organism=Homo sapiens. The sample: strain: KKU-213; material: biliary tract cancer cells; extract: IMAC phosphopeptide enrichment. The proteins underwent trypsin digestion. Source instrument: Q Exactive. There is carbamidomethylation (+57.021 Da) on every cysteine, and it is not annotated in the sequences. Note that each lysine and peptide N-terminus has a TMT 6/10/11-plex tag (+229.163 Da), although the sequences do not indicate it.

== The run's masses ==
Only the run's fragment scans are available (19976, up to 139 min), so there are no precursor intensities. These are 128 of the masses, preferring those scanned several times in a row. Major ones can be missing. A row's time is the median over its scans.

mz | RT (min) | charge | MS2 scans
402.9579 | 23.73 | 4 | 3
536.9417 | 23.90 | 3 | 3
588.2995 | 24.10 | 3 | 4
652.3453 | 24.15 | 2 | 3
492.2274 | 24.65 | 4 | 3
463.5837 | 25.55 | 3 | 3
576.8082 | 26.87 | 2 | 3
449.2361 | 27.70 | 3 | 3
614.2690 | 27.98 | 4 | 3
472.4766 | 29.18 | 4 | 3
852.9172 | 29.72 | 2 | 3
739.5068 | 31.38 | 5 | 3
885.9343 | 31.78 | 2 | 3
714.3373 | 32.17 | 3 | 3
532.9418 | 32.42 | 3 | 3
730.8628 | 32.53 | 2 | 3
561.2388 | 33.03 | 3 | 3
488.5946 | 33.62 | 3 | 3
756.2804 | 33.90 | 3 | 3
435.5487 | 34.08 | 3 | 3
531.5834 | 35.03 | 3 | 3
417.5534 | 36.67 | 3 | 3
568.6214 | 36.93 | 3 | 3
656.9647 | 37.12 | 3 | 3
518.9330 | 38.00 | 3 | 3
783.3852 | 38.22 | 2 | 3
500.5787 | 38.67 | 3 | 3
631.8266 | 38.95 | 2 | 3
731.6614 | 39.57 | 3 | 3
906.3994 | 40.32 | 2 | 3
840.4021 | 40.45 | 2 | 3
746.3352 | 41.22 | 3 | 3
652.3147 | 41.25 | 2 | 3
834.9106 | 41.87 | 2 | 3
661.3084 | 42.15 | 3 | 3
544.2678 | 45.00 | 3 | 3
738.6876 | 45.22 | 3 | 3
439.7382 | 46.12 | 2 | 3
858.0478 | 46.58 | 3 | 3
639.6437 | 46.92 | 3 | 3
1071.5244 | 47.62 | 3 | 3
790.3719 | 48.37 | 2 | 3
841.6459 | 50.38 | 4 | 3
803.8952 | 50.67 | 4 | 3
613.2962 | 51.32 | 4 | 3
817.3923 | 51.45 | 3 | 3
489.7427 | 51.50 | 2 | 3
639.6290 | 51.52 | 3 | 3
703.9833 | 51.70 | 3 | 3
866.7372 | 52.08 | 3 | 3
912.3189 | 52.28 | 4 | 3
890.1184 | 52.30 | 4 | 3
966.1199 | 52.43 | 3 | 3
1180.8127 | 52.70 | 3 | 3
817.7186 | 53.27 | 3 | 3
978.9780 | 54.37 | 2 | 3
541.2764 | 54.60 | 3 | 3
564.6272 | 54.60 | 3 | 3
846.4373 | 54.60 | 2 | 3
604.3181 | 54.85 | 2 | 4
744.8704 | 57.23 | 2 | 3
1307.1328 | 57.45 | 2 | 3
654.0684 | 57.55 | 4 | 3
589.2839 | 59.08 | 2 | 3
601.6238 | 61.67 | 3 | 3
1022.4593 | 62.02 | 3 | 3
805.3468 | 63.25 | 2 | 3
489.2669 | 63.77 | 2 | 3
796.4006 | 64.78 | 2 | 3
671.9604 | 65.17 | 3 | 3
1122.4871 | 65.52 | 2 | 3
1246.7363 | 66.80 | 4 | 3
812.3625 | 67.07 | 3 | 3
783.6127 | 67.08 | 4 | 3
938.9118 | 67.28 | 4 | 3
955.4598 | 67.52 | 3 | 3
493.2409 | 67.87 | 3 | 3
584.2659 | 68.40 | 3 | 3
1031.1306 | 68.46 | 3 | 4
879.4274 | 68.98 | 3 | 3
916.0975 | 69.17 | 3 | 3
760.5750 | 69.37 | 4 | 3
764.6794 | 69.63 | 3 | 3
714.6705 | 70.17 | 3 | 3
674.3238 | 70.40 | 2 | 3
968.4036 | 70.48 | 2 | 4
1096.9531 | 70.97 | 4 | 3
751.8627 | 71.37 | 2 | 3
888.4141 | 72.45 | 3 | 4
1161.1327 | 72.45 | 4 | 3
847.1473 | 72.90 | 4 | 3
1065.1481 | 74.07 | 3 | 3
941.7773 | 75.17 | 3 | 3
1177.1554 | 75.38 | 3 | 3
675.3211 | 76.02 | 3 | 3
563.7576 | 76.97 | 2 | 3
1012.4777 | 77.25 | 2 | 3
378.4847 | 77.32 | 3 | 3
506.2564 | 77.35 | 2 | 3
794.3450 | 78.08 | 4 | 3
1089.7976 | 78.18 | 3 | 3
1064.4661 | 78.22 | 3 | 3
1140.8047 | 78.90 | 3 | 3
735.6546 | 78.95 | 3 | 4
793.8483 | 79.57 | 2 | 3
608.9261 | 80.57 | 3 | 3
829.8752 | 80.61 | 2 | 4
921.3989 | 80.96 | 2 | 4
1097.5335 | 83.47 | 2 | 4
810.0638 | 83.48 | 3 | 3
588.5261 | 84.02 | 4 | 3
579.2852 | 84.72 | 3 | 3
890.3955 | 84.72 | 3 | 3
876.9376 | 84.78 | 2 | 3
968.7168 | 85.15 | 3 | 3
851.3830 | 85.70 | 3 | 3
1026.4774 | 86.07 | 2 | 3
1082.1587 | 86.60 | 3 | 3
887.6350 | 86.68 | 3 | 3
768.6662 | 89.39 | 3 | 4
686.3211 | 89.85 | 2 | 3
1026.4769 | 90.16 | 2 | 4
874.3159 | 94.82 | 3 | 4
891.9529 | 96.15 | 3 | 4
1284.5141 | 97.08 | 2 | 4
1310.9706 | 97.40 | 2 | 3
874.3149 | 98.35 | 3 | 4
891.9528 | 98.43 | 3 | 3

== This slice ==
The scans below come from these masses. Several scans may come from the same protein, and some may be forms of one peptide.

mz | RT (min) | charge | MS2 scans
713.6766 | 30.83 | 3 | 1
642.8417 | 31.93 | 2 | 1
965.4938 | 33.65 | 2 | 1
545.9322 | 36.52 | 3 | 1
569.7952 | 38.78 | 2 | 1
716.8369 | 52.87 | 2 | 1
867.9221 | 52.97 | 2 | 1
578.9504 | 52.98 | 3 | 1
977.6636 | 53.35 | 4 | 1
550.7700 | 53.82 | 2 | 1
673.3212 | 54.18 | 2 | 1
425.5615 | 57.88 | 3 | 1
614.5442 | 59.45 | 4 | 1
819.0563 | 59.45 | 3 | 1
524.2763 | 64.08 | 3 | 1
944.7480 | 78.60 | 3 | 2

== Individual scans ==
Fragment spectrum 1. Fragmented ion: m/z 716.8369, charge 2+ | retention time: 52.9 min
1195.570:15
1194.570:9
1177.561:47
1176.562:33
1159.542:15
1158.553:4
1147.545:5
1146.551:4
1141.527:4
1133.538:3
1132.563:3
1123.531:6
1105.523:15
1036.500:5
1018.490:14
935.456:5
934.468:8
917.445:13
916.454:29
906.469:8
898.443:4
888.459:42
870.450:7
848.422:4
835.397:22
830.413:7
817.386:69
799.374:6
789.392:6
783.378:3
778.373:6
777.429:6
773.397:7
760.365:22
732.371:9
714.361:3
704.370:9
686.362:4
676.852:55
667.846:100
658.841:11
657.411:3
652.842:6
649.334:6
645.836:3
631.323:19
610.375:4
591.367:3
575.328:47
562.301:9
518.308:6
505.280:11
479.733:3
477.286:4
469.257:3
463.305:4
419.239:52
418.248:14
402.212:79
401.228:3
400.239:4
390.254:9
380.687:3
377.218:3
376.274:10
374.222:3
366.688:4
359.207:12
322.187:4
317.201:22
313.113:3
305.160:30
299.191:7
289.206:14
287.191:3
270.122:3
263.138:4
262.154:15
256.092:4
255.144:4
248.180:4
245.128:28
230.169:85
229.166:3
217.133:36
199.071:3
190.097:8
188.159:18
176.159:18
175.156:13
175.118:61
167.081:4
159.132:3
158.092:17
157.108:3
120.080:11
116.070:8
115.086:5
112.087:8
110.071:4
Fragment ions: 175.12 y1 +R | 322.19 y2 +F | 419.24 y3 +P | 518.31 y4 +V | 575.33 y5 +G | 704.37 y6 +E | 317.20 b1 +S | 418.25 b2 +T | 505.28 b3 +S | 562.30 b4 +G | 157.11 y1-H2O | 158.09 y1-NH3 | 305.16 y2-NH3 | 401.23 y3-H2O | 402.21 y3-NH3 | 686.36 y6-H2O | 773.40 y7-H3PO4 | 830.41 y8-H3PO4 | 917.45 y9-H3PO4 | 1018.49 y10-H3PO4 | 400.24 b2-H2O | 631.32 b5-H3PO4 | 760.37 b6-H3PO4 | 817.39 b7-H3PO4 | 916.45 b8-H3PO4 | 289.21 a1 | 390.25 a2 | 477.29 a3 | 667.85 parent-H3PO4²⁺ | 217.13 int PF-CO | 245.13 int PF | 112.09 Imm-R-NH3 | 120.08 Imm-F | 230.17 tag ion
Interpretation: STSGS(+79.97)EGVPFR (prob. 99%)

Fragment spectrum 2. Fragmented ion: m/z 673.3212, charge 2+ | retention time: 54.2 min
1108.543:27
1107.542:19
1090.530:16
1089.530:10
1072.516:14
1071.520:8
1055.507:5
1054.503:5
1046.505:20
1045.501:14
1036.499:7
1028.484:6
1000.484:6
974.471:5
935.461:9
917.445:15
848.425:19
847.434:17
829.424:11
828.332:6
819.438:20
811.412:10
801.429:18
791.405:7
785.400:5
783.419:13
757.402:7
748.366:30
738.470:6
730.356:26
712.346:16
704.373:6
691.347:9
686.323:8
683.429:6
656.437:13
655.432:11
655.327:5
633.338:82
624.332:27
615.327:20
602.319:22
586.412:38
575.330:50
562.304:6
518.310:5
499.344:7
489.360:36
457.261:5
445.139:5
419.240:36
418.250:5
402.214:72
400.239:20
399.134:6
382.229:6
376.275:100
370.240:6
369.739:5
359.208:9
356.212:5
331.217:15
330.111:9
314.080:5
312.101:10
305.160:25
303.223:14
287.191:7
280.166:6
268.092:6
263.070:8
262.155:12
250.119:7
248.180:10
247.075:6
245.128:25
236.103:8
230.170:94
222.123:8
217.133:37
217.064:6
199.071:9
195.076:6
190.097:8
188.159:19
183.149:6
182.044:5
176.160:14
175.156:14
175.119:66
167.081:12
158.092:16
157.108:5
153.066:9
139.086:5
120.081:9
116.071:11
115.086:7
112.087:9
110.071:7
Against scan 1, the neutral mass is about 87.03 Da lighter. Shared peaks include scan 1's y1, y3, y4, y5 and y6. Shifted by that mass: that scan's b2 to 331.22 (b1 here).
Fragment ions: 175.12 y1 +R | 419.24 y3 +PF | 518.31 y4 +V | 575.33 y5 +G | 704.37 y6 +E | 791.41 y7 +S | 848.43 y8 +G | 331.22 b1 +T | 828.33 b6 | 157.11 y1-H2O | 158.09 y1-NH3 | 305.16 y2-NH3 | 402.21 y3-NH3 | 917.45 y9-H3PO4 | 400.24 b2-H3PO4 | 457.26 b3-H3PO4 | 730.36 b6-H3PO4 | 829.42 b7-H3PO4 | 303.22 a1 | 624.33 parent-H3PO4²⁺ | 112.09 Imm-R-NH3 | 120.08 Imm-F | 230.17 tag ion
Interpretation: TS(+79.97)GSEGVPFR (prob. 98%)

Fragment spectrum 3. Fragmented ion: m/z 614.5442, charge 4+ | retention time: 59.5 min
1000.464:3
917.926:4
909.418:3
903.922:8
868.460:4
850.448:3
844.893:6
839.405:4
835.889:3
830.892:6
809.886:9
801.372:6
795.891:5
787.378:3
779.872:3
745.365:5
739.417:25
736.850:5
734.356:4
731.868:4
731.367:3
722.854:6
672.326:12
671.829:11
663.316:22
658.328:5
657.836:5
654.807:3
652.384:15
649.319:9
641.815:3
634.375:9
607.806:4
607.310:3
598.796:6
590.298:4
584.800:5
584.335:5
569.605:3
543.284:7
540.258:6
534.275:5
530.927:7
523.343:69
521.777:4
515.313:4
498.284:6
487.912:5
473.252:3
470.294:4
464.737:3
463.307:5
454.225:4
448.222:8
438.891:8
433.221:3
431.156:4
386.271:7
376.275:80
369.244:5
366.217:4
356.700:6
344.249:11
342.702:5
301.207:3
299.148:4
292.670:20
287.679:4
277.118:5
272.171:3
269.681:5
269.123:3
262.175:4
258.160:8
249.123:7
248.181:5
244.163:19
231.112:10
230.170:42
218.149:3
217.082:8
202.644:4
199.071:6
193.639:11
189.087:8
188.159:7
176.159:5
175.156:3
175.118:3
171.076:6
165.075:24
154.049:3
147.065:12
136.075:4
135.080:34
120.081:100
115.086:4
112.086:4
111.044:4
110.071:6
Fragment ions: 376.28 y1 +K | 523.34 y2 +F | 262.18 y2²⁺ | 652.38 y3 +E | 739.42 y4 +S | 868.46 y5 +E | 386.27 b1 +R | 193.64 b1²⁺ | 515.31 b2 +E | 258.16 b2²⁺ | 634.38 y3-H2O | 850.45 y5-H2O | 498.28 b2-NH3 | 584.34 b3-H3PO4 | 292.67 b3-H3PO4²⁺ | 356.70 b4-H3PO4²⁺ | 464.74 b6-H3PO4²⁺ | 607.31 b8-H3PO4²⁺ | 671.83 b9-H3PO4²⁺ | 745.37 b10-H3PO4²⁺ | 809.89 b11-H3PO4²⁺ | 917.93 b13-H3PO4²⁺ | 189.09 int SE-CO | 199.07 int SE-H2O | 217.08 int SE | 249.12 int EF-CO | 277.12 int EF | 112.09 Imm-R-NH3 | 120.08 Imm-F | 230.17 tag ion | 672.33 b9-H3PO4²⁺ 13C
Interpretation: RES(+79.97)QSEREEFESEFK (prob. 99%)

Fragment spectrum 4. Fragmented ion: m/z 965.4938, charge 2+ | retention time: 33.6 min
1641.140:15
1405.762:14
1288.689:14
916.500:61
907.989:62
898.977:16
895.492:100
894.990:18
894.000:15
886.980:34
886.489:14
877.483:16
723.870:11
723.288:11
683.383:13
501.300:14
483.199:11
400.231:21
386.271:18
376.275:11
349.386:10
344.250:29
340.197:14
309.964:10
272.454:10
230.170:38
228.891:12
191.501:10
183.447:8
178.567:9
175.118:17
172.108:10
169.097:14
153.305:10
Fragment ions: none made
Interpretation: no confident match

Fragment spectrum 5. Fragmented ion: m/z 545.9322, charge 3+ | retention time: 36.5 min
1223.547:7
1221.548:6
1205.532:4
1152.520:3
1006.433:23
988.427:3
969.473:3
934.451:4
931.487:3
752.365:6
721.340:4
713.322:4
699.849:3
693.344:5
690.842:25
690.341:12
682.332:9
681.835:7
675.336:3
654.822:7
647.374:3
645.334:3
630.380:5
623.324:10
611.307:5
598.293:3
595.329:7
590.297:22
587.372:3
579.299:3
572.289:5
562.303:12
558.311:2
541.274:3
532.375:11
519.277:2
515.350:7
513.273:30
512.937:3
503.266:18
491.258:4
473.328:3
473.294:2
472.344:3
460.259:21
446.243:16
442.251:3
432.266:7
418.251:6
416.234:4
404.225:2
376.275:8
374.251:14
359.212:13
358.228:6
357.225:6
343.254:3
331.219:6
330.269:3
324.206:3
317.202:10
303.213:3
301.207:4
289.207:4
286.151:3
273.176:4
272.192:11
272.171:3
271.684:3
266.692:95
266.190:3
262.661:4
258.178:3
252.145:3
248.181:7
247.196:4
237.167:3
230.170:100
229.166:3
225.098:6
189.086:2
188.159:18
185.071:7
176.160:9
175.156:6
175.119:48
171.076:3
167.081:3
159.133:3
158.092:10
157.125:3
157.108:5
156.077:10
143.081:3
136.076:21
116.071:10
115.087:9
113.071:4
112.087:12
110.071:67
Fragment ions: 175.12 y1 +R | 532.38 y2 +K | 266.69 y2²⁺ | 324.21 y3²⁺ +D | 317.20 b1 +S | 446.24 b2 +E | 503.27 b3 +G | 590.30 b4 +S | 721.34 b5 +M | 157.11 y1-H2O | 158.09 y1-NH3 | 515.35 y2-NH3 | 258.18 y2-NH3²⁺ | 630.38 y3-NH3 | 611.31 y9-H3PO4²⁺ | 572.29 b4-H2O | 1006.43 b8-H3PO4 | 289.21 a1 | 418.25 a2 | 562.30 a4 | 693.34 a5 | 513.27 parent-H3PO4³⁺ | 112.09 Imm-R-NH3 | 230.17 tag ion
Interpretation: SEGSMS(+79.97)TDKR (prob. 60%) / SEGSMST(+79.97)DKR (prob. 35%)

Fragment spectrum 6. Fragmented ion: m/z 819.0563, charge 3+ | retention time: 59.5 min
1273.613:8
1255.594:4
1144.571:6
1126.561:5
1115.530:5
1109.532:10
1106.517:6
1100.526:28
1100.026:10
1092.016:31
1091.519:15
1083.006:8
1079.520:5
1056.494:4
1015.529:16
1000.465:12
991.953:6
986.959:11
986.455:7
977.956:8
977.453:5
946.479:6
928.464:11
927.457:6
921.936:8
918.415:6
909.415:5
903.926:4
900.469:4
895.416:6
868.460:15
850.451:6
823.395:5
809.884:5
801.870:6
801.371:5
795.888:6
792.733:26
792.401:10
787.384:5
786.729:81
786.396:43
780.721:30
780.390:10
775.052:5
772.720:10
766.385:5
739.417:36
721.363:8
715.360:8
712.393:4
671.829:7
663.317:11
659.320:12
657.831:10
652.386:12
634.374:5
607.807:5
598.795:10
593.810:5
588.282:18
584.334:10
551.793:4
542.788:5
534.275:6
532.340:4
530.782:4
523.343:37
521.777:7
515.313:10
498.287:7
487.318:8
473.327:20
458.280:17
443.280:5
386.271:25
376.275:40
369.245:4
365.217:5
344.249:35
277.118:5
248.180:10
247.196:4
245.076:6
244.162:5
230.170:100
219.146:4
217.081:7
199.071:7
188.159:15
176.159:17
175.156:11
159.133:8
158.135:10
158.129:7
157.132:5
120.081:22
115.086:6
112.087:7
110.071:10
Same neutral mass as scan 3, at another charge and at about the same time. The peaks in common include that scan's b1, b2, y1, y2, y3, y4 and y5.
Fragment ions: 376.28 y1 +K | 523.34 y2 +F | 652.39 y3 +E | 739.42 y4 +S | 868.46 y5 +E | 1015.53 y6 +F | 1144.57 y7 +E | 1273.61 y8 +E | 715.36 y9²⁺ +R | 823.40 y11²⁺ +SE | 386.27 b1 +R | 515.31 b2 +E | 634.37 y3-H2O | 850.45 y5-H2O | 1126.56 y7-H2O | 1255.59 y8-H2O | 921.94 y13-H3PO4²⁺ | 986.46 y14-H3PO4²⁺ | 498.29 b2-NH3 | 584.33 b3-H3PO4 | 712.39 b4-H3PO4 | 928.46 b6-H3PO4 | 542.79 b7-H3PO4²⁺ | 671.83 b9-H3PO4²⁺ | 809.88 b11-H3PO4²⁺ | 487.32 a2 | 786.40 parent-H3PO4³⁺ | 112.09 Imm-R-NH3 | 120.08 Imm-F | 230.17 tag ion | 786.73 parent-H3PO4³⁺ 13C | 986.96 y14-H3PO4²⁺ 13C
Interpretation: RES(+79.97)QSEREEFESEFK (prob. 85%) / RESQS(+79.97)EREEFESEFK (prob. 15%)

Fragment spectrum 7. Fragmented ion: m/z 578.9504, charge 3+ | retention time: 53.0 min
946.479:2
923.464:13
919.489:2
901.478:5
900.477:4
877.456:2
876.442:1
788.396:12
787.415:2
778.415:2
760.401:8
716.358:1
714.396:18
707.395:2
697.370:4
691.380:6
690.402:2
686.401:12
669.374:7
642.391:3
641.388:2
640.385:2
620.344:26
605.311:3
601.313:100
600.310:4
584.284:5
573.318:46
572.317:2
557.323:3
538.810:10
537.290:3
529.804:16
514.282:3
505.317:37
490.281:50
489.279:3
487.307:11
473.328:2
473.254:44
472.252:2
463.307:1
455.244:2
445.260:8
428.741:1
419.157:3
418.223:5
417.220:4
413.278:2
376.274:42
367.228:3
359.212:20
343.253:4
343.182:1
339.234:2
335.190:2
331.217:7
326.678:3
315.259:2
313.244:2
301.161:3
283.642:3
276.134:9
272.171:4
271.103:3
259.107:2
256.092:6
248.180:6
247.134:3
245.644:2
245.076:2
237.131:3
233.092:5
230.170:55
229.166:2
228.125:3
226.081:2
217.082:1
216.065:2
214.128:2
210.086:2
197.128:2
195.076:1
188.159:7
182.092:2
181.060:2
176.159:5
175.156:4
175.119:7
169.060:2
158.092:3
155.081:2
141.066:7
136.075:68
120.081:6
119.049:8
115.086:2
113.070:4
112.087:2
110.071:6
Fragment ions: 376.27 y1 +K | 505.32 y2 +E | 620.34 y3 +D | 691.38 y4 +A | 359.21 b1 +E | 473.25 b2 +N | 601.31 b3 +Q | 714.40 b4 +I | 877.46 b5 +Y | 487.31 y2-H2O | 760.40 y5-H3PO4 | 923.46 y6-H3PO4 | 455.24 b2-H2O | 584.28 b3-NH3 | 697.37 b4-NH3 | 946.48 b6-H3PO4 | 331.22 a1 | 445.26 a2 | 573.32 a3 | 686.40 a4 | 217.08 int DE-CO | 245.08 int DE | 136.08 Imm-Y | 230.17 tag ion
Interpretation: ENQIYS(+79.97)ADEK (prob. 99%)

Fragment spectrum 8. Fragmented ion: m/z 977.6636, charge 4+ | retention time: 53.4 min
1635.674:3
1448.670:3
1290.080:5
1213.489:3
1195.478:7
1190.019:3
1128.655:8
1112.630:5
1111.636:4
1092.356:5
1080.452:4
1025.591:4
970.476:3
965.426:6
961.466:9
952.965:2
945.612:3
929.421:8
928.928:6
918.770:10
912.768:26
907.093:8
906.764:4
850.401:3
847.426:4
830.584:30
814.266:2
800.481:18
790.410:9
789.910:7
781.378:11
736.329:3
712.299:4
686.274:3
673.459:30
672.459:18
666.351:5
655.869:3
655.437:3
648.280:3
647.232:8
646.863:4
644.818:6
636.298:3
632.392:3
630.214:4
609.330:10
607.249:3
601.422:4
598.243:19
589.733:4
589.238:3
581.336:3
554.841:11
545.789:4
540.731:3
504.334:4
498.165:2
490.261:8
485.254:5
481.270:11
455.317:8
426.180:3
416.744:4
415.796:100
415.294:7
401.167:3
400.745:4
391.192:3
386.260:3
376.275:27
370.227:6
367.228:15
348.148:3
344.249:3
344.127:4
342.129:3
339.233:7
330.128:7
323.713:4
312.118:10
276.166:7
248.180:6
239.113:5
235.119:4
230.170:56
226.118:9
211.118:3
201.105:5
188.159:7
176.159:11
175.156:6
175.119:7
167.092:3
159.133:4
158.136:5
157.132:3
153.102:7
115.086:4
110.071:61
Fragment ions: 376.28 y1 +K | 830.58 y3 +PK | 415.80 y3²⁺ | 945.61 y4 +D | 554.84 y5²⁺ +Y | 370.23 y5³⁺ | 367.23 b1 +H | 481.27 b2 +N | 609.33 b3 +Q | 666.35 b4 +G | 781.38 b5 +D | 391.19 b5²⁺ | 647.23 b9²⁺ | 646.86 y7-H3PO4²⁺ | 789.91 y10-H3PO4²⁺ | 847.43 y11-H3PO4²⁺ | 961.47 y13-H3PO4²⁺ | 850.40 b6-H3PO4 | 965.43 b7-H3PO4 | 1080.45 b8-H3PO4 | 540.73 b8-H3PO4²⁺ | 1195.48 b9-H3PO4 | 598.24 b9-H3PO4²⁺ | 712.30 b11-H3PO4²⁺ | 339.23 a1 | 581.34 a3 | 211.12 int TH-CO | 235.12 int HP | 239.11 int TH | 330.13 int DDV | 344.13 int PMD | 455.32 int PK | 630.21 int PMDGND | 110.07 Imm-H | 230.17 tag ion | 790.41 y10-H3PO4²⁺ 13C
Interpretation: HNQGDS(+79.97)DDDVEETHPMDGNDS(+79.97)DYDPKK (prob. 95%) / HNQGDS(+79.97)DDDVEET(+79.97)HPMDGNDSDYDPKK (prob. 5%)

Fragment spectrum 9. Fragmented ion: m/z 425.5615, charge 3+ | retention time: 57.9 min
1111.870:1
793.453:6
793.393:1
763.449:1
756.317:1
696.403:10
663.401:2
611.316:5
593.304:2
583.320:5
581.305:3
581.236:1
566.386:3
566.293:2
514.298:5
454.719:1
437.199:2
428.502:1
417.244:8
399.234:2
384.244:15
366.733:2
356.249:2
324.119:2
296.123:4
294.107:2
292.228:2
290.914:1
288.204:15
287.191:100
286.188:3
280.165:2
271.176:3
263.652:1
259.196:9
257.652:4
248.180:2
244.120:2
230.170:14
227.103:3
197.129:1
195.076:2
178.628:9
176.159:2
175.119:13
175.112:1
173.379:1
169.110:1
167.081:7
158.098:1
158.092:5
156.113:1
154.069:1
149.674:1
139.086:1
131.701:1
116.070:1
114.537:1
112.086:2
Fragment ions: 175.12 y1 +R | 288.20 y2 +I | 417.24 y3 +E | 514.30 y4 +P | 257.65 y4²⁺ | 287.19 b1 +G | 384.24 b2 +P | 158.09 y1-NH3 | 271.18 y2-NH3 | 399.23 y3-H2O | 583.32 y5-H3PO4 | 696.40 y6-H3PO4 | 793.45 y7-H3PO4 | 663.40 b5-H3PO4 | 259.20 a1 | 356.25 a2 | 227.10 int PE | 112.09 Imm-R-NH3 | 230.17 tag ion
Interpretation: GPPLS(+79.97)PEIR (prob. 99%)

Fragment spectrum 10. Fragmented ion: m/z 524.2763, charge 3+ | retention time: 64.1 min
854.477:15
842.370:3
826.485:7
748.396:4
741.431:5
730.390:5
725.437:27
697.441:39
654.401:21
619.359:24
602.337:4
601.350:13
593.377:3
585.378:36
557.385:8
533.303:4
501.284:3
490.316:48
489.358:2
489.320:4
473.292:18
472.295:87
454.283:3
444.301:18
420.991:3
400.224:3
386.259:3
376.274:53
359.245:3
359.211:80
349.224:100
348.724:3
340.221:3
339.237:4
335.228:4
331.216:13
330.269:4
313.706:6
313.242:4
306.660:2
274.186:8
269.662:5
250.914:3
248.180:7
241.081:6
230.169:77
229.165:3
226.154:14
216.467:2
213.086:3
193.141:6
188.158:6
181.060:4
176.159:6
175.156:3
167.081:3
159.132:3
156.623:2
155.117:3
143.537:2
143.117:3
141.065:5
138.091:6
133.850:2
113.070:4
Fragment ions: 376.27 y1 +K | 490.32 y2 +N | 619.36 y3 +E | 748.40 y4 +E | 359.21 b1 +E | 472.30 b2 +L | 585.38 b3 +L | 359.25 y1-NH3 | 473.29 y2-NH3 | 601.35 y3-H2O | 602.34 y3-NH3 | 730.39 y4-H2O | 454.28 b2-H2O | 654.40 b4-H3PO4 | 725.44 b5-H3PO4 | 854.48 b6-H3PO4 | 331.22 a1 | 444.30 a2 | 557.39 a3 | 230.17 tag ion
Interpretation: ELLS(+79.97)AEENK (prob. 99%)

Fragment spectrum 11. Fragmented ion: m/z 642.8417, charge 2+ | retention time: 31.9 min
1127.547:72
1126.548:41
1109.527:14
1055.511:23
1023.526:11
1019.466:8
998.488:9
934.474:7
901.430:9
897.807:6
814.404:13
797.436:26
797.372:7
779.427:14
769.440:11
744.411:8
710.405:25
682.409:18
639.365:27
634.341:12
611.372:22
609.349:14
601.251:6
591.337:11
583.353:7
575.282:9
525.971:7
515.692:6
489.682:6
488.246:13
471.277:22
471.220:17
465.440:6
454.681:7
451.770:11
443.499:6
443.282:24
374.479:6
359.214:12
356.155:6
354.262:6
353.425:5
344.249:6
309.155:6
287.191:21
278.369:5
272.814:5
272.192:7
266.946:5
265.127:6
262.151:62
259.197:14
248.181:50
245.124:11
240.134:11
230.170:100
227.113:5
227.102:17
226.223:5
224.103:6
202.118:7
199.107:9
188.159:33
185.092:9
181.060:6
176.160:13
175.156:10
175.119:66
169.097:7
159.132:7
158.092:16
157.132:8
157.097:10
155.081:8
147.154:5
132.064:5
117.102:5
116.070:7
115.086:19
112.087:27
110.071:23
Fragment ions: 175.12 y1 +R | 262.15 y2 +S | 488.25 y4 +PE | 575.28 y5 +S | 814.40 y8 +PAA | 901.43 y9 +S | 998.49 y10 +P | 287.19 b1 +G | 471.28 b3 +PS | 639.37 b5 +PA | 710.41 b6 +A | 797.44 b7 +S | 1023.53 b9 +PE | 158.09 y1-NH3 | 245.12 y2-NH3 | 471.22 y4-NH3 | 797.37 y8-NH3 | 779.43 b7-H2O | 259.20 a1 | 443.28 a3 | 611.37 a5 | 682.41 a6 | 769.44 a7 | 240.13 int PAA | 112.09 Imm-R-NH3 | 230.17 tag ion
Interpretation: GPSPAASPESR (prob. 99%)

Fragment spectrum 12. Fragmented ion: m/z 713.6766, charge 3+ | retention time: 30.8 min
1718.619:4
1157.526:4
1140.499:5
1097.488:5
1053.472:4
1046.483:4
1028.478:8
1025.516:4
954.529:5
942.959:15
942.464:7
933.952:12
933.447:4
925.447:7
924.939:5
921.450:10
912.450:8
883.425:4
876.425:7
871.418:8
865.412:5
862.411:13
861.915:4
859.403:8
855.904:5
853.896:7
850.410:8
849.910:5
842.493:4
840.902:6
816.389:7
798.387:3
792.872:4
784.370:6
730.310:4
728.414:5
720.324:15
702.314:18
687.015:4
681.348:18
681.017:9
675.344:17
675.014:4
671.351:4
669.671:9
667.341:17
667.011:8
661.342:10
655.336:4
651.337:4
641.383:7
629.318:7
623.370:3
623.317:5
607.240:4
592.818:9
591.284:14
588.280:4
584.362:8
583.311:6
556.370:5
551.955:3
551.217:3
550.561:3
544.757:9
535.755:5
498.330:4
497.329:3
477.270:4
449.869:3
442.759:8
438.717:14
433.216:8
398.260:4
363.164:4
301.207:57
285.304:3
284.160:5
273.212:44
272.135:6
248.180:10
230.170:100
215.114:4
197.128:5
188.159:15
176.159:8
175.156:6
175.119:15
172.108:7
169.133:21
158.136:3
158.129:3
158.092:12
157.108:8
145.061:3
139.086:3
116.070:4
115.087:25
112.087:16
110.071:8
Fragment ions: 175.12 y1 +R | 433.22 y5 | 591.28 y7 +AS | 720.32 y8 +E | 876.43 y9 +R | 438.72 y9²⁺ | 544.76 y11²⁺ +PD | 301.21 b1 +A | 398.26 b2 +P | 497.33 b3 +V | 584.36 b4 +S | 641.38 b5 +G | 728.41 b6 +S | 442.76 b7²⁺ +R | 853.90 b14²⁺ | 157.11 y1-H2O | 158.09 y1-NH3 | 215.11 y2-NH3 | 272.14 y3-NH3 | 702.31 y8-H2O | 859.40 y9-NH3 | 535.76 y11-H2O²⁺ | 1157.53 y12-H3PO4 | 623.37 b5-H2O | 477.27 b8-H3PO4²⁺ | 583.31 b10-H3PO4²⁺ | 273.21 a1 | 681.02 parent-H3PO4³⁺ | 284.16 int PVS | 112.09 Imm-R-NH3 | 230.17 tag ion | 681.35 parent-H3PO4³⁺ 13C
Interpretation: APVSGSRS(+79.97)PDREASGSGGR (prob. 99%)

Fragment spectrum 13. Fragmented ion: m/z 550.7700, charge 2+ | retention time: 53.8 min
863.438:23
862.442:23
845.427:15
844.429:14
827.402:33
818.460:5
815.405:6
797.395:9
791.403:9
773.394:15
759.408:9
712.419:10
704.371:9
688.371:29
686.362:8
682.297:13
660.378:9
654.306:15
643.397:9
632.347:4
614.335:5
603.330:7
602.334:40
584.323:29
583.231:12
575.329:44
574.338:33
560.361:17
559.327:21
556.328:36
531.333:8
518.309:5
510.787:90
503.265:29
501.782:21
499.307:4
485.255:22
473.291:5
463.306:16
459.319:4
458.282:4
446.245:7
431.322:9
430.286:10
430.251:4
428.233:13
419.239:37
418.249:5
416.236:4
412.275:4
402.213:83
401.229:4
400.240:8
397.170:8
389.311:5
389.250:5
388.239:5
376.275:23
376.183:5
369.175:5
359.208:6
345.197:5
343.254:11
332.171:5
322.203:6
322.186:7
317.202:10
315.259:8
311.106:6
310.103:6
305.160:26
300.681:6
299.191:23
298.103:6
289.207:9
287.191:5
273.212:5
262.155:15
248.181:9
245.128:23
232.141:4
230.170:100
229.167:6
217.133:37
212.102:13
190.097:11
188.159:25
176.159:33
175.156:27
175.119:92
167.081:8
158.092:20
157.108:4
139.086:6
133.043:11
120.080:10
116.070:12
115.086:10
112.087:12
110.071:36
Against scan 2, this peptide measures about 245.10 Da lighter. Shared peaks include that scan's y1, y3, y4, y5 and y6. Moved by the same mass: scan 2's b6 to 583.23 (b3 here).
Fragment ions: 175.12 y1 +R | 322.19 y2 +F | 419.24 y3 +P | 518.31 y4 +V | 575.33 y5 +G | 704.37 y6 +E | 397.17 b1 +S(+79.97) | 583.23 b3 +EG | 682.30 b4 +V | 157.11 y1-H2O | 158.09 y1-NH3 | 305.16 y2-NH3 | 401.23 y3-H2O | 402.21 y3-NH3 | 686.36 y6-H2O | 428.23 b2-H3PO4 | 485.26 b3-H3PO4 | 584.32 b4-H3PO4 | 369.18 a1 | 654.31 a4 | 501.78 parent-H3PO4²⁺ | 112.09 Imm-R-NH3 | 120.08 Imm-F | 230.17 tag ion
Interpretation: S(+79.97)EGVPFR (prob. 99%)

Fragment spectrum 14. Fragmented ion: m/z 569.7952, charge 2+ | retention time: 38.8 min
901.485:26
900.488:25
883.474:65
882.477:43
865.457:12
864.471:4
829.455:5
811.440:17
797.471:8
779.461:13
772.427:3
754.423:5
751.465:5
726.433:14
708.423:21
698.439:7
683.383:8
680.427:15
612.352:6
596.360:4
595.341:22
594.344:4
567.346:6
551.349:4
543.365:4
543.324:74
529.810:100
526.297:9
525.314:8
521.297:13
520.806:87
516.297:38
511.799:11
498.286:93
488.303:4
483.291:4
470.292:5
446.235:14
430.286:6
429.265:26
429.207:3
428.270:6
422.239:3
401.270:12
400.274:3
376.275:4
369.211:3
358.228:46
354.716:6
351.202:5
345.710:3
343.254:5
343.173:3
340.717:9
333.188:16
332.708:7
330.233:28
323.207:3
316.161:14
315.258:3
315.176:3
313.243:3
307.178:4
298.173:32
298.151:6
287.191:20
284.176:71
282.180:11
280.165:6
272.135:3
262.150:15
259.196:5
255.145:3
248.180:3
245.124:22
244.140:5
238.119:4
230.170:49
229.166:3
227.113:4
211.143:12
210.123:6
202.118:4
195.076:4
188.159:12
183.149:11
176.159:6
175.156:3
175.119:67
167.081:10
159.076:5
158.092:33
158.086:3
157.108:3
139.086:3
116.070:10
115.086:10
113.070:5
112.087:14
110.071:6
Fragment ions: 175.12 y1 +R | 262.15 y2 +S | 333.19 y3 +A | 543.32 y5 +PL | 287.19 b1 +G | 358.23 b2 +A | 429.27 b3 +A | 157.11 y1-H2O | 158.09 y1-NH3 | 244.14 y2-H2O | 245.12 y2-NH3 | 315.18 y3-H2O | 316.16 y3-NH3 | 525.31 y5-H2O | 526.30 y5-NH3 | 683.38 y7-H3PO4 | 754.42 y8-H3PO4 | 498.29 b4-H3PO4 | 595.34 b5-H3PO4 | 708.42 b6-H3PO4 | 779.46 b7-H3PO4 | 259.20 a1 | 330.23 a2 | 401.27 a3 | 520.81 parent-H3PO4²⁺ | 159.08 int AS | 183.15 int PL-CO | 211.14 int PL | 282.18 int PLA | 369.21 int PLAS | 112.09 Imm-R-NH3 | 230.17 tag ion
Interpretation: GAAS(+79.97)PLASR (prob. 99%)

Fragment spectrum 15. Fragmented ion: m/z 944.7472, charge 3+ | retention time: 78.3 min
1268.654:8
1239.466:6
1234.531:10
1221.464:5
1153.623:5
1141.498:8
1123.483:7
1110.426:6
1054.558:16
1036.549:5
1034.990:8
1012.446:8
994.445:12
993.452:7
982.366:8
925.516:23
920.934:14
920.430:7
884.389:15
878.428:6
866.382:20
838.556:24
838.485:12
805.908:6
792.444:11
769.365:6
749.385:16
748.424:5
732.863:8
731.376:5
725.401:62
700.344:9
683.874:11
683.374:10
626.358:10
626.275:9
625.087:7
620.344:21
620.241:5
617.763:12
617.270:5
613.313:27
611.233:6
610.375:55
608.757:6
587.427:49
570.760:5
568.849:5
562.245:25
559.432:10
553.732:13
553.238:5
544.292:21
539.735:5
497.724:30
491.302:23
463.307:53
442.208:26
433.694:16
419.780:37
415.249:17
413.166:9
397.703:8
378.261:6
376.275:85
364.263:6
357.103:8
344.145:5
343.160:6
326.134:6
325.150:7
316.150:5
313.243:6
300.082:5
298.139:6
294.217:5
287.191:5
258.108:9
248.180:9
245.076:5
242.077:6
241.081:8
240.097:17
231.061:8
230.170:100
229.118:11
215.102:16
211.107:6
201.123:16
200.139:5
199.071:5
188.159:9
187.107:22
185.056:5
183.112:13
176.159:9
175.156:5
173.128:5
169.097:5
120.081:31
Fragment ions: 376.28 y1 +K | 463.31 y2 +S | 610.38 y3 +F | 725.40 y4 +D | 838.49 y5 +I | 925.52 y6 +S | 1054.56 y7 +E | 1153.62 y8 +V | 1268.65 y9 +D | 287.19 b1 +G | 415.25 b2 +Q | 544.29 b3 +E | 1036.55 y7-H2O | 613.31 b4-H3PO4 | 700.34 b5-H3PO4 | 982.37 b7-H3PO4 | 1110.43 b8-H3PO4 | 1239.47 b9-H3PO4 | 298.14 int VES-H2O | 316.15 int VES | 326.13 int DVE-H2O | 343.16 int QVD | 344.15 int DVE | 120.08 Imm-F | 230.17 tag ion
Interpretation: GQES(+79.97)SS(+79.97)DQEQVDVESIDFSK (prob. 65%) / GQESS(+79.97)S(+79.97)DQEQVDVESIDFSK (prob. 30%)

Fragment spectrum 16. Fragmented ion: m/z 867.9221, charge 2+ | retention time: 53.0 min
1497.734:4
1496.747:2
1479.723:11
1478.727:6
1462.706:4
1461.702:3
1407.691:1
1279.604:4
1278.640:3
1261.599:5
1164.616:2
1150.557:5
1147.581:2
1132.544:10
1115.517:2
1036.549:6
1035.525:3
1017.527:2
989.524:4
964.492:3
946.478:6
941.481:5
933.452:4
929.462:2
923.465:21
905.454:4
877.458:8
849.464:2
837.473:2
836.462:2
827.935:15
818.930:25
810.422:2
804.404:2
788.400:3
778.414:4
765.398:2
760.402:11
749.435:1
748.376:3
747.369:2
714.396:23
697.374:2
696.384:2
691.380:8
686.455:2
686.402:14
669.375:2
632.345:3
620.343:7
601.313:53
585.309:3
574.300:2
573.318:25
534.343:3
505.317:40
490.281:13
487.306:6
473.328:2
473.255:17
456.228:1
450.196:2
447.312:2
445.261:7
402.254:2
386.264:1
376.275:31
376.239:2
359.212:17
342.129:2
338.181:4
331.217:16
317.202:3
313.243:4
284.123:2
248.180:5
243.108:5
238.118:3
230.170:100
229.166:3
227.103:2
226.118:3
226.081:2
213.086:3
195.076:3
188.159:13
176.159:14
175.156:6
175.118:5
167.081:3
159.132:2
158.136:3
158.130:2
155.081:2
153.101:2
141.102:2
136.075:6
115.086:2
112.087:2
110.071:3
The same neutral mass as scan 7, at another charge and at about the same time. Recurring here: scan 7's b2, b3, b4, b5, y1, y2, y3 and y4.
Fragment ions: 376.28 y1 +K | 505.32 y2 +E | 620.34 y3 +D | 691.38 y4 +A | 359.21 b1 +E | 473.26 b2 +N | 601.31 b3 +Q | 714.40 b4 +I | 877.46 b5 +Y | 487.31 y2-H2O | 760.40 y5-H3PO4 | 923.47 y6-H3PO4 | 1036.55 y7-H3PO4 | 1164.62 y8-H3PO4 | 1278.64 y9-H3PO4 | 456.23 b2-NH3 | 696.38 b4-H2O | 697.37 b4-NH3 | 946.48 b6-H3PO4 | 1132.54 b8-H3PO4 | 331.22 a1 | 445.26 a2 | 573.32 a3 | 686.40 a4 | 849.46 a5 | 818.93 parent-H3PO4²⁺ | 243.11 int NQ | 136.08 Imm-Y | 230.17 tag ion
Interpretation: ENQIYS(+79.97)ADEK (prob. 99%)

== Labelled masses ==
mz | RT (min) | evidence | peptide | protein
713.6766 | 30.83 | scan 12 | APVSGSRS(+79.97)PDREASGSGGR | NKAP
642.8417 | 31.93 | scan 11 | GPSPAASPESR | CHAMP1
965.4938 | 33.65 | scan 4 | not assigned | -
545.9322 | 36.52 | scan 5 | SEGSMS(+79.97)TDKR (site uncertain) | SLTM
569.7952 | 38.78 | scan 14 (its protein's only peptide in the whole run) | GAAS(+79.97)PLASR | PCDHGC3 (rests on one peptide)
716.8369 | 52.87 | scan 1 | STSGS(+79.97)EGVPFR | EPHA2
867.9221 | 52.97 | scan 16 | ENQIYS(+79.97)ADEK | NKAP (or a close relative)
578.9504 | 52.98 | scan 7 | ENQIYS(+79.97)ADEK | NKAP (or a close relative)
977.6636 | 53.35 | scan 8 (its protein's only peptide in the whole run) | HNQGDS(+79.97)DDDVEETHPMDGNDS(+79.97)DYDPKK (site uncertain) | RCOR3 (rests on one peptide)
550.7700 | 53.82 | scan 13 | S(+79.97)EGVPFR | EPHA2
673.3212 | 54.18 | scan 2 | TS(+79.97)GSEGVPFR | EPHA2
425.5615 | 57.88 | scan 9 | GPPLS(+79.97)PEIR | CHAMP1
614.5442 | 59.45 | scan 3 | RES(+79.97)QSEREEFESEFK | CDC42BPA
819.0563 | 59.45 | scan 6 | RES(+79.97)QSEREEFESEFK (site uncertain) | CDC42BPA
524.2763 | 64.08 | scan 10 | ELLS(+79.97)AEENK | SLTM
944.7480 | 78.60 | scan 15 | GQES(+79.97)SS(+79.97)DQEQVDVESIDFSK (site uncertain) | CHAMP1

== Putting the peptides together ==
- Scans 1, 2 and 13: 3 peptides of Ephrin type-A receptor 2 (EPHA2, P29317). These scans cover residues 897-907 of its 976 residues.
- Scans 5 and 10: 2 peptides of SAFB-like transcription modulator (SLTM, Q9NWH9). These scans cover residues 141-149 and 885-894 of its 1034 residues.
- Scans 7, 12 and 16: 2 peptides of NF-kappa-B-activating protein (NKAP, Q8N5F7). These scans cover residues 2-20 and 370-379 of its 415 residues. 1 of the peptides could also come from a close relative.
- Scans 9, 11 and 15: 3 peptides of Chromosome alignment-maintaining phosphoprotein 1 (CHAMP1, Q96JM3). These scans cover residues 258-268, 423-431 and 648-667 of its 812 residues.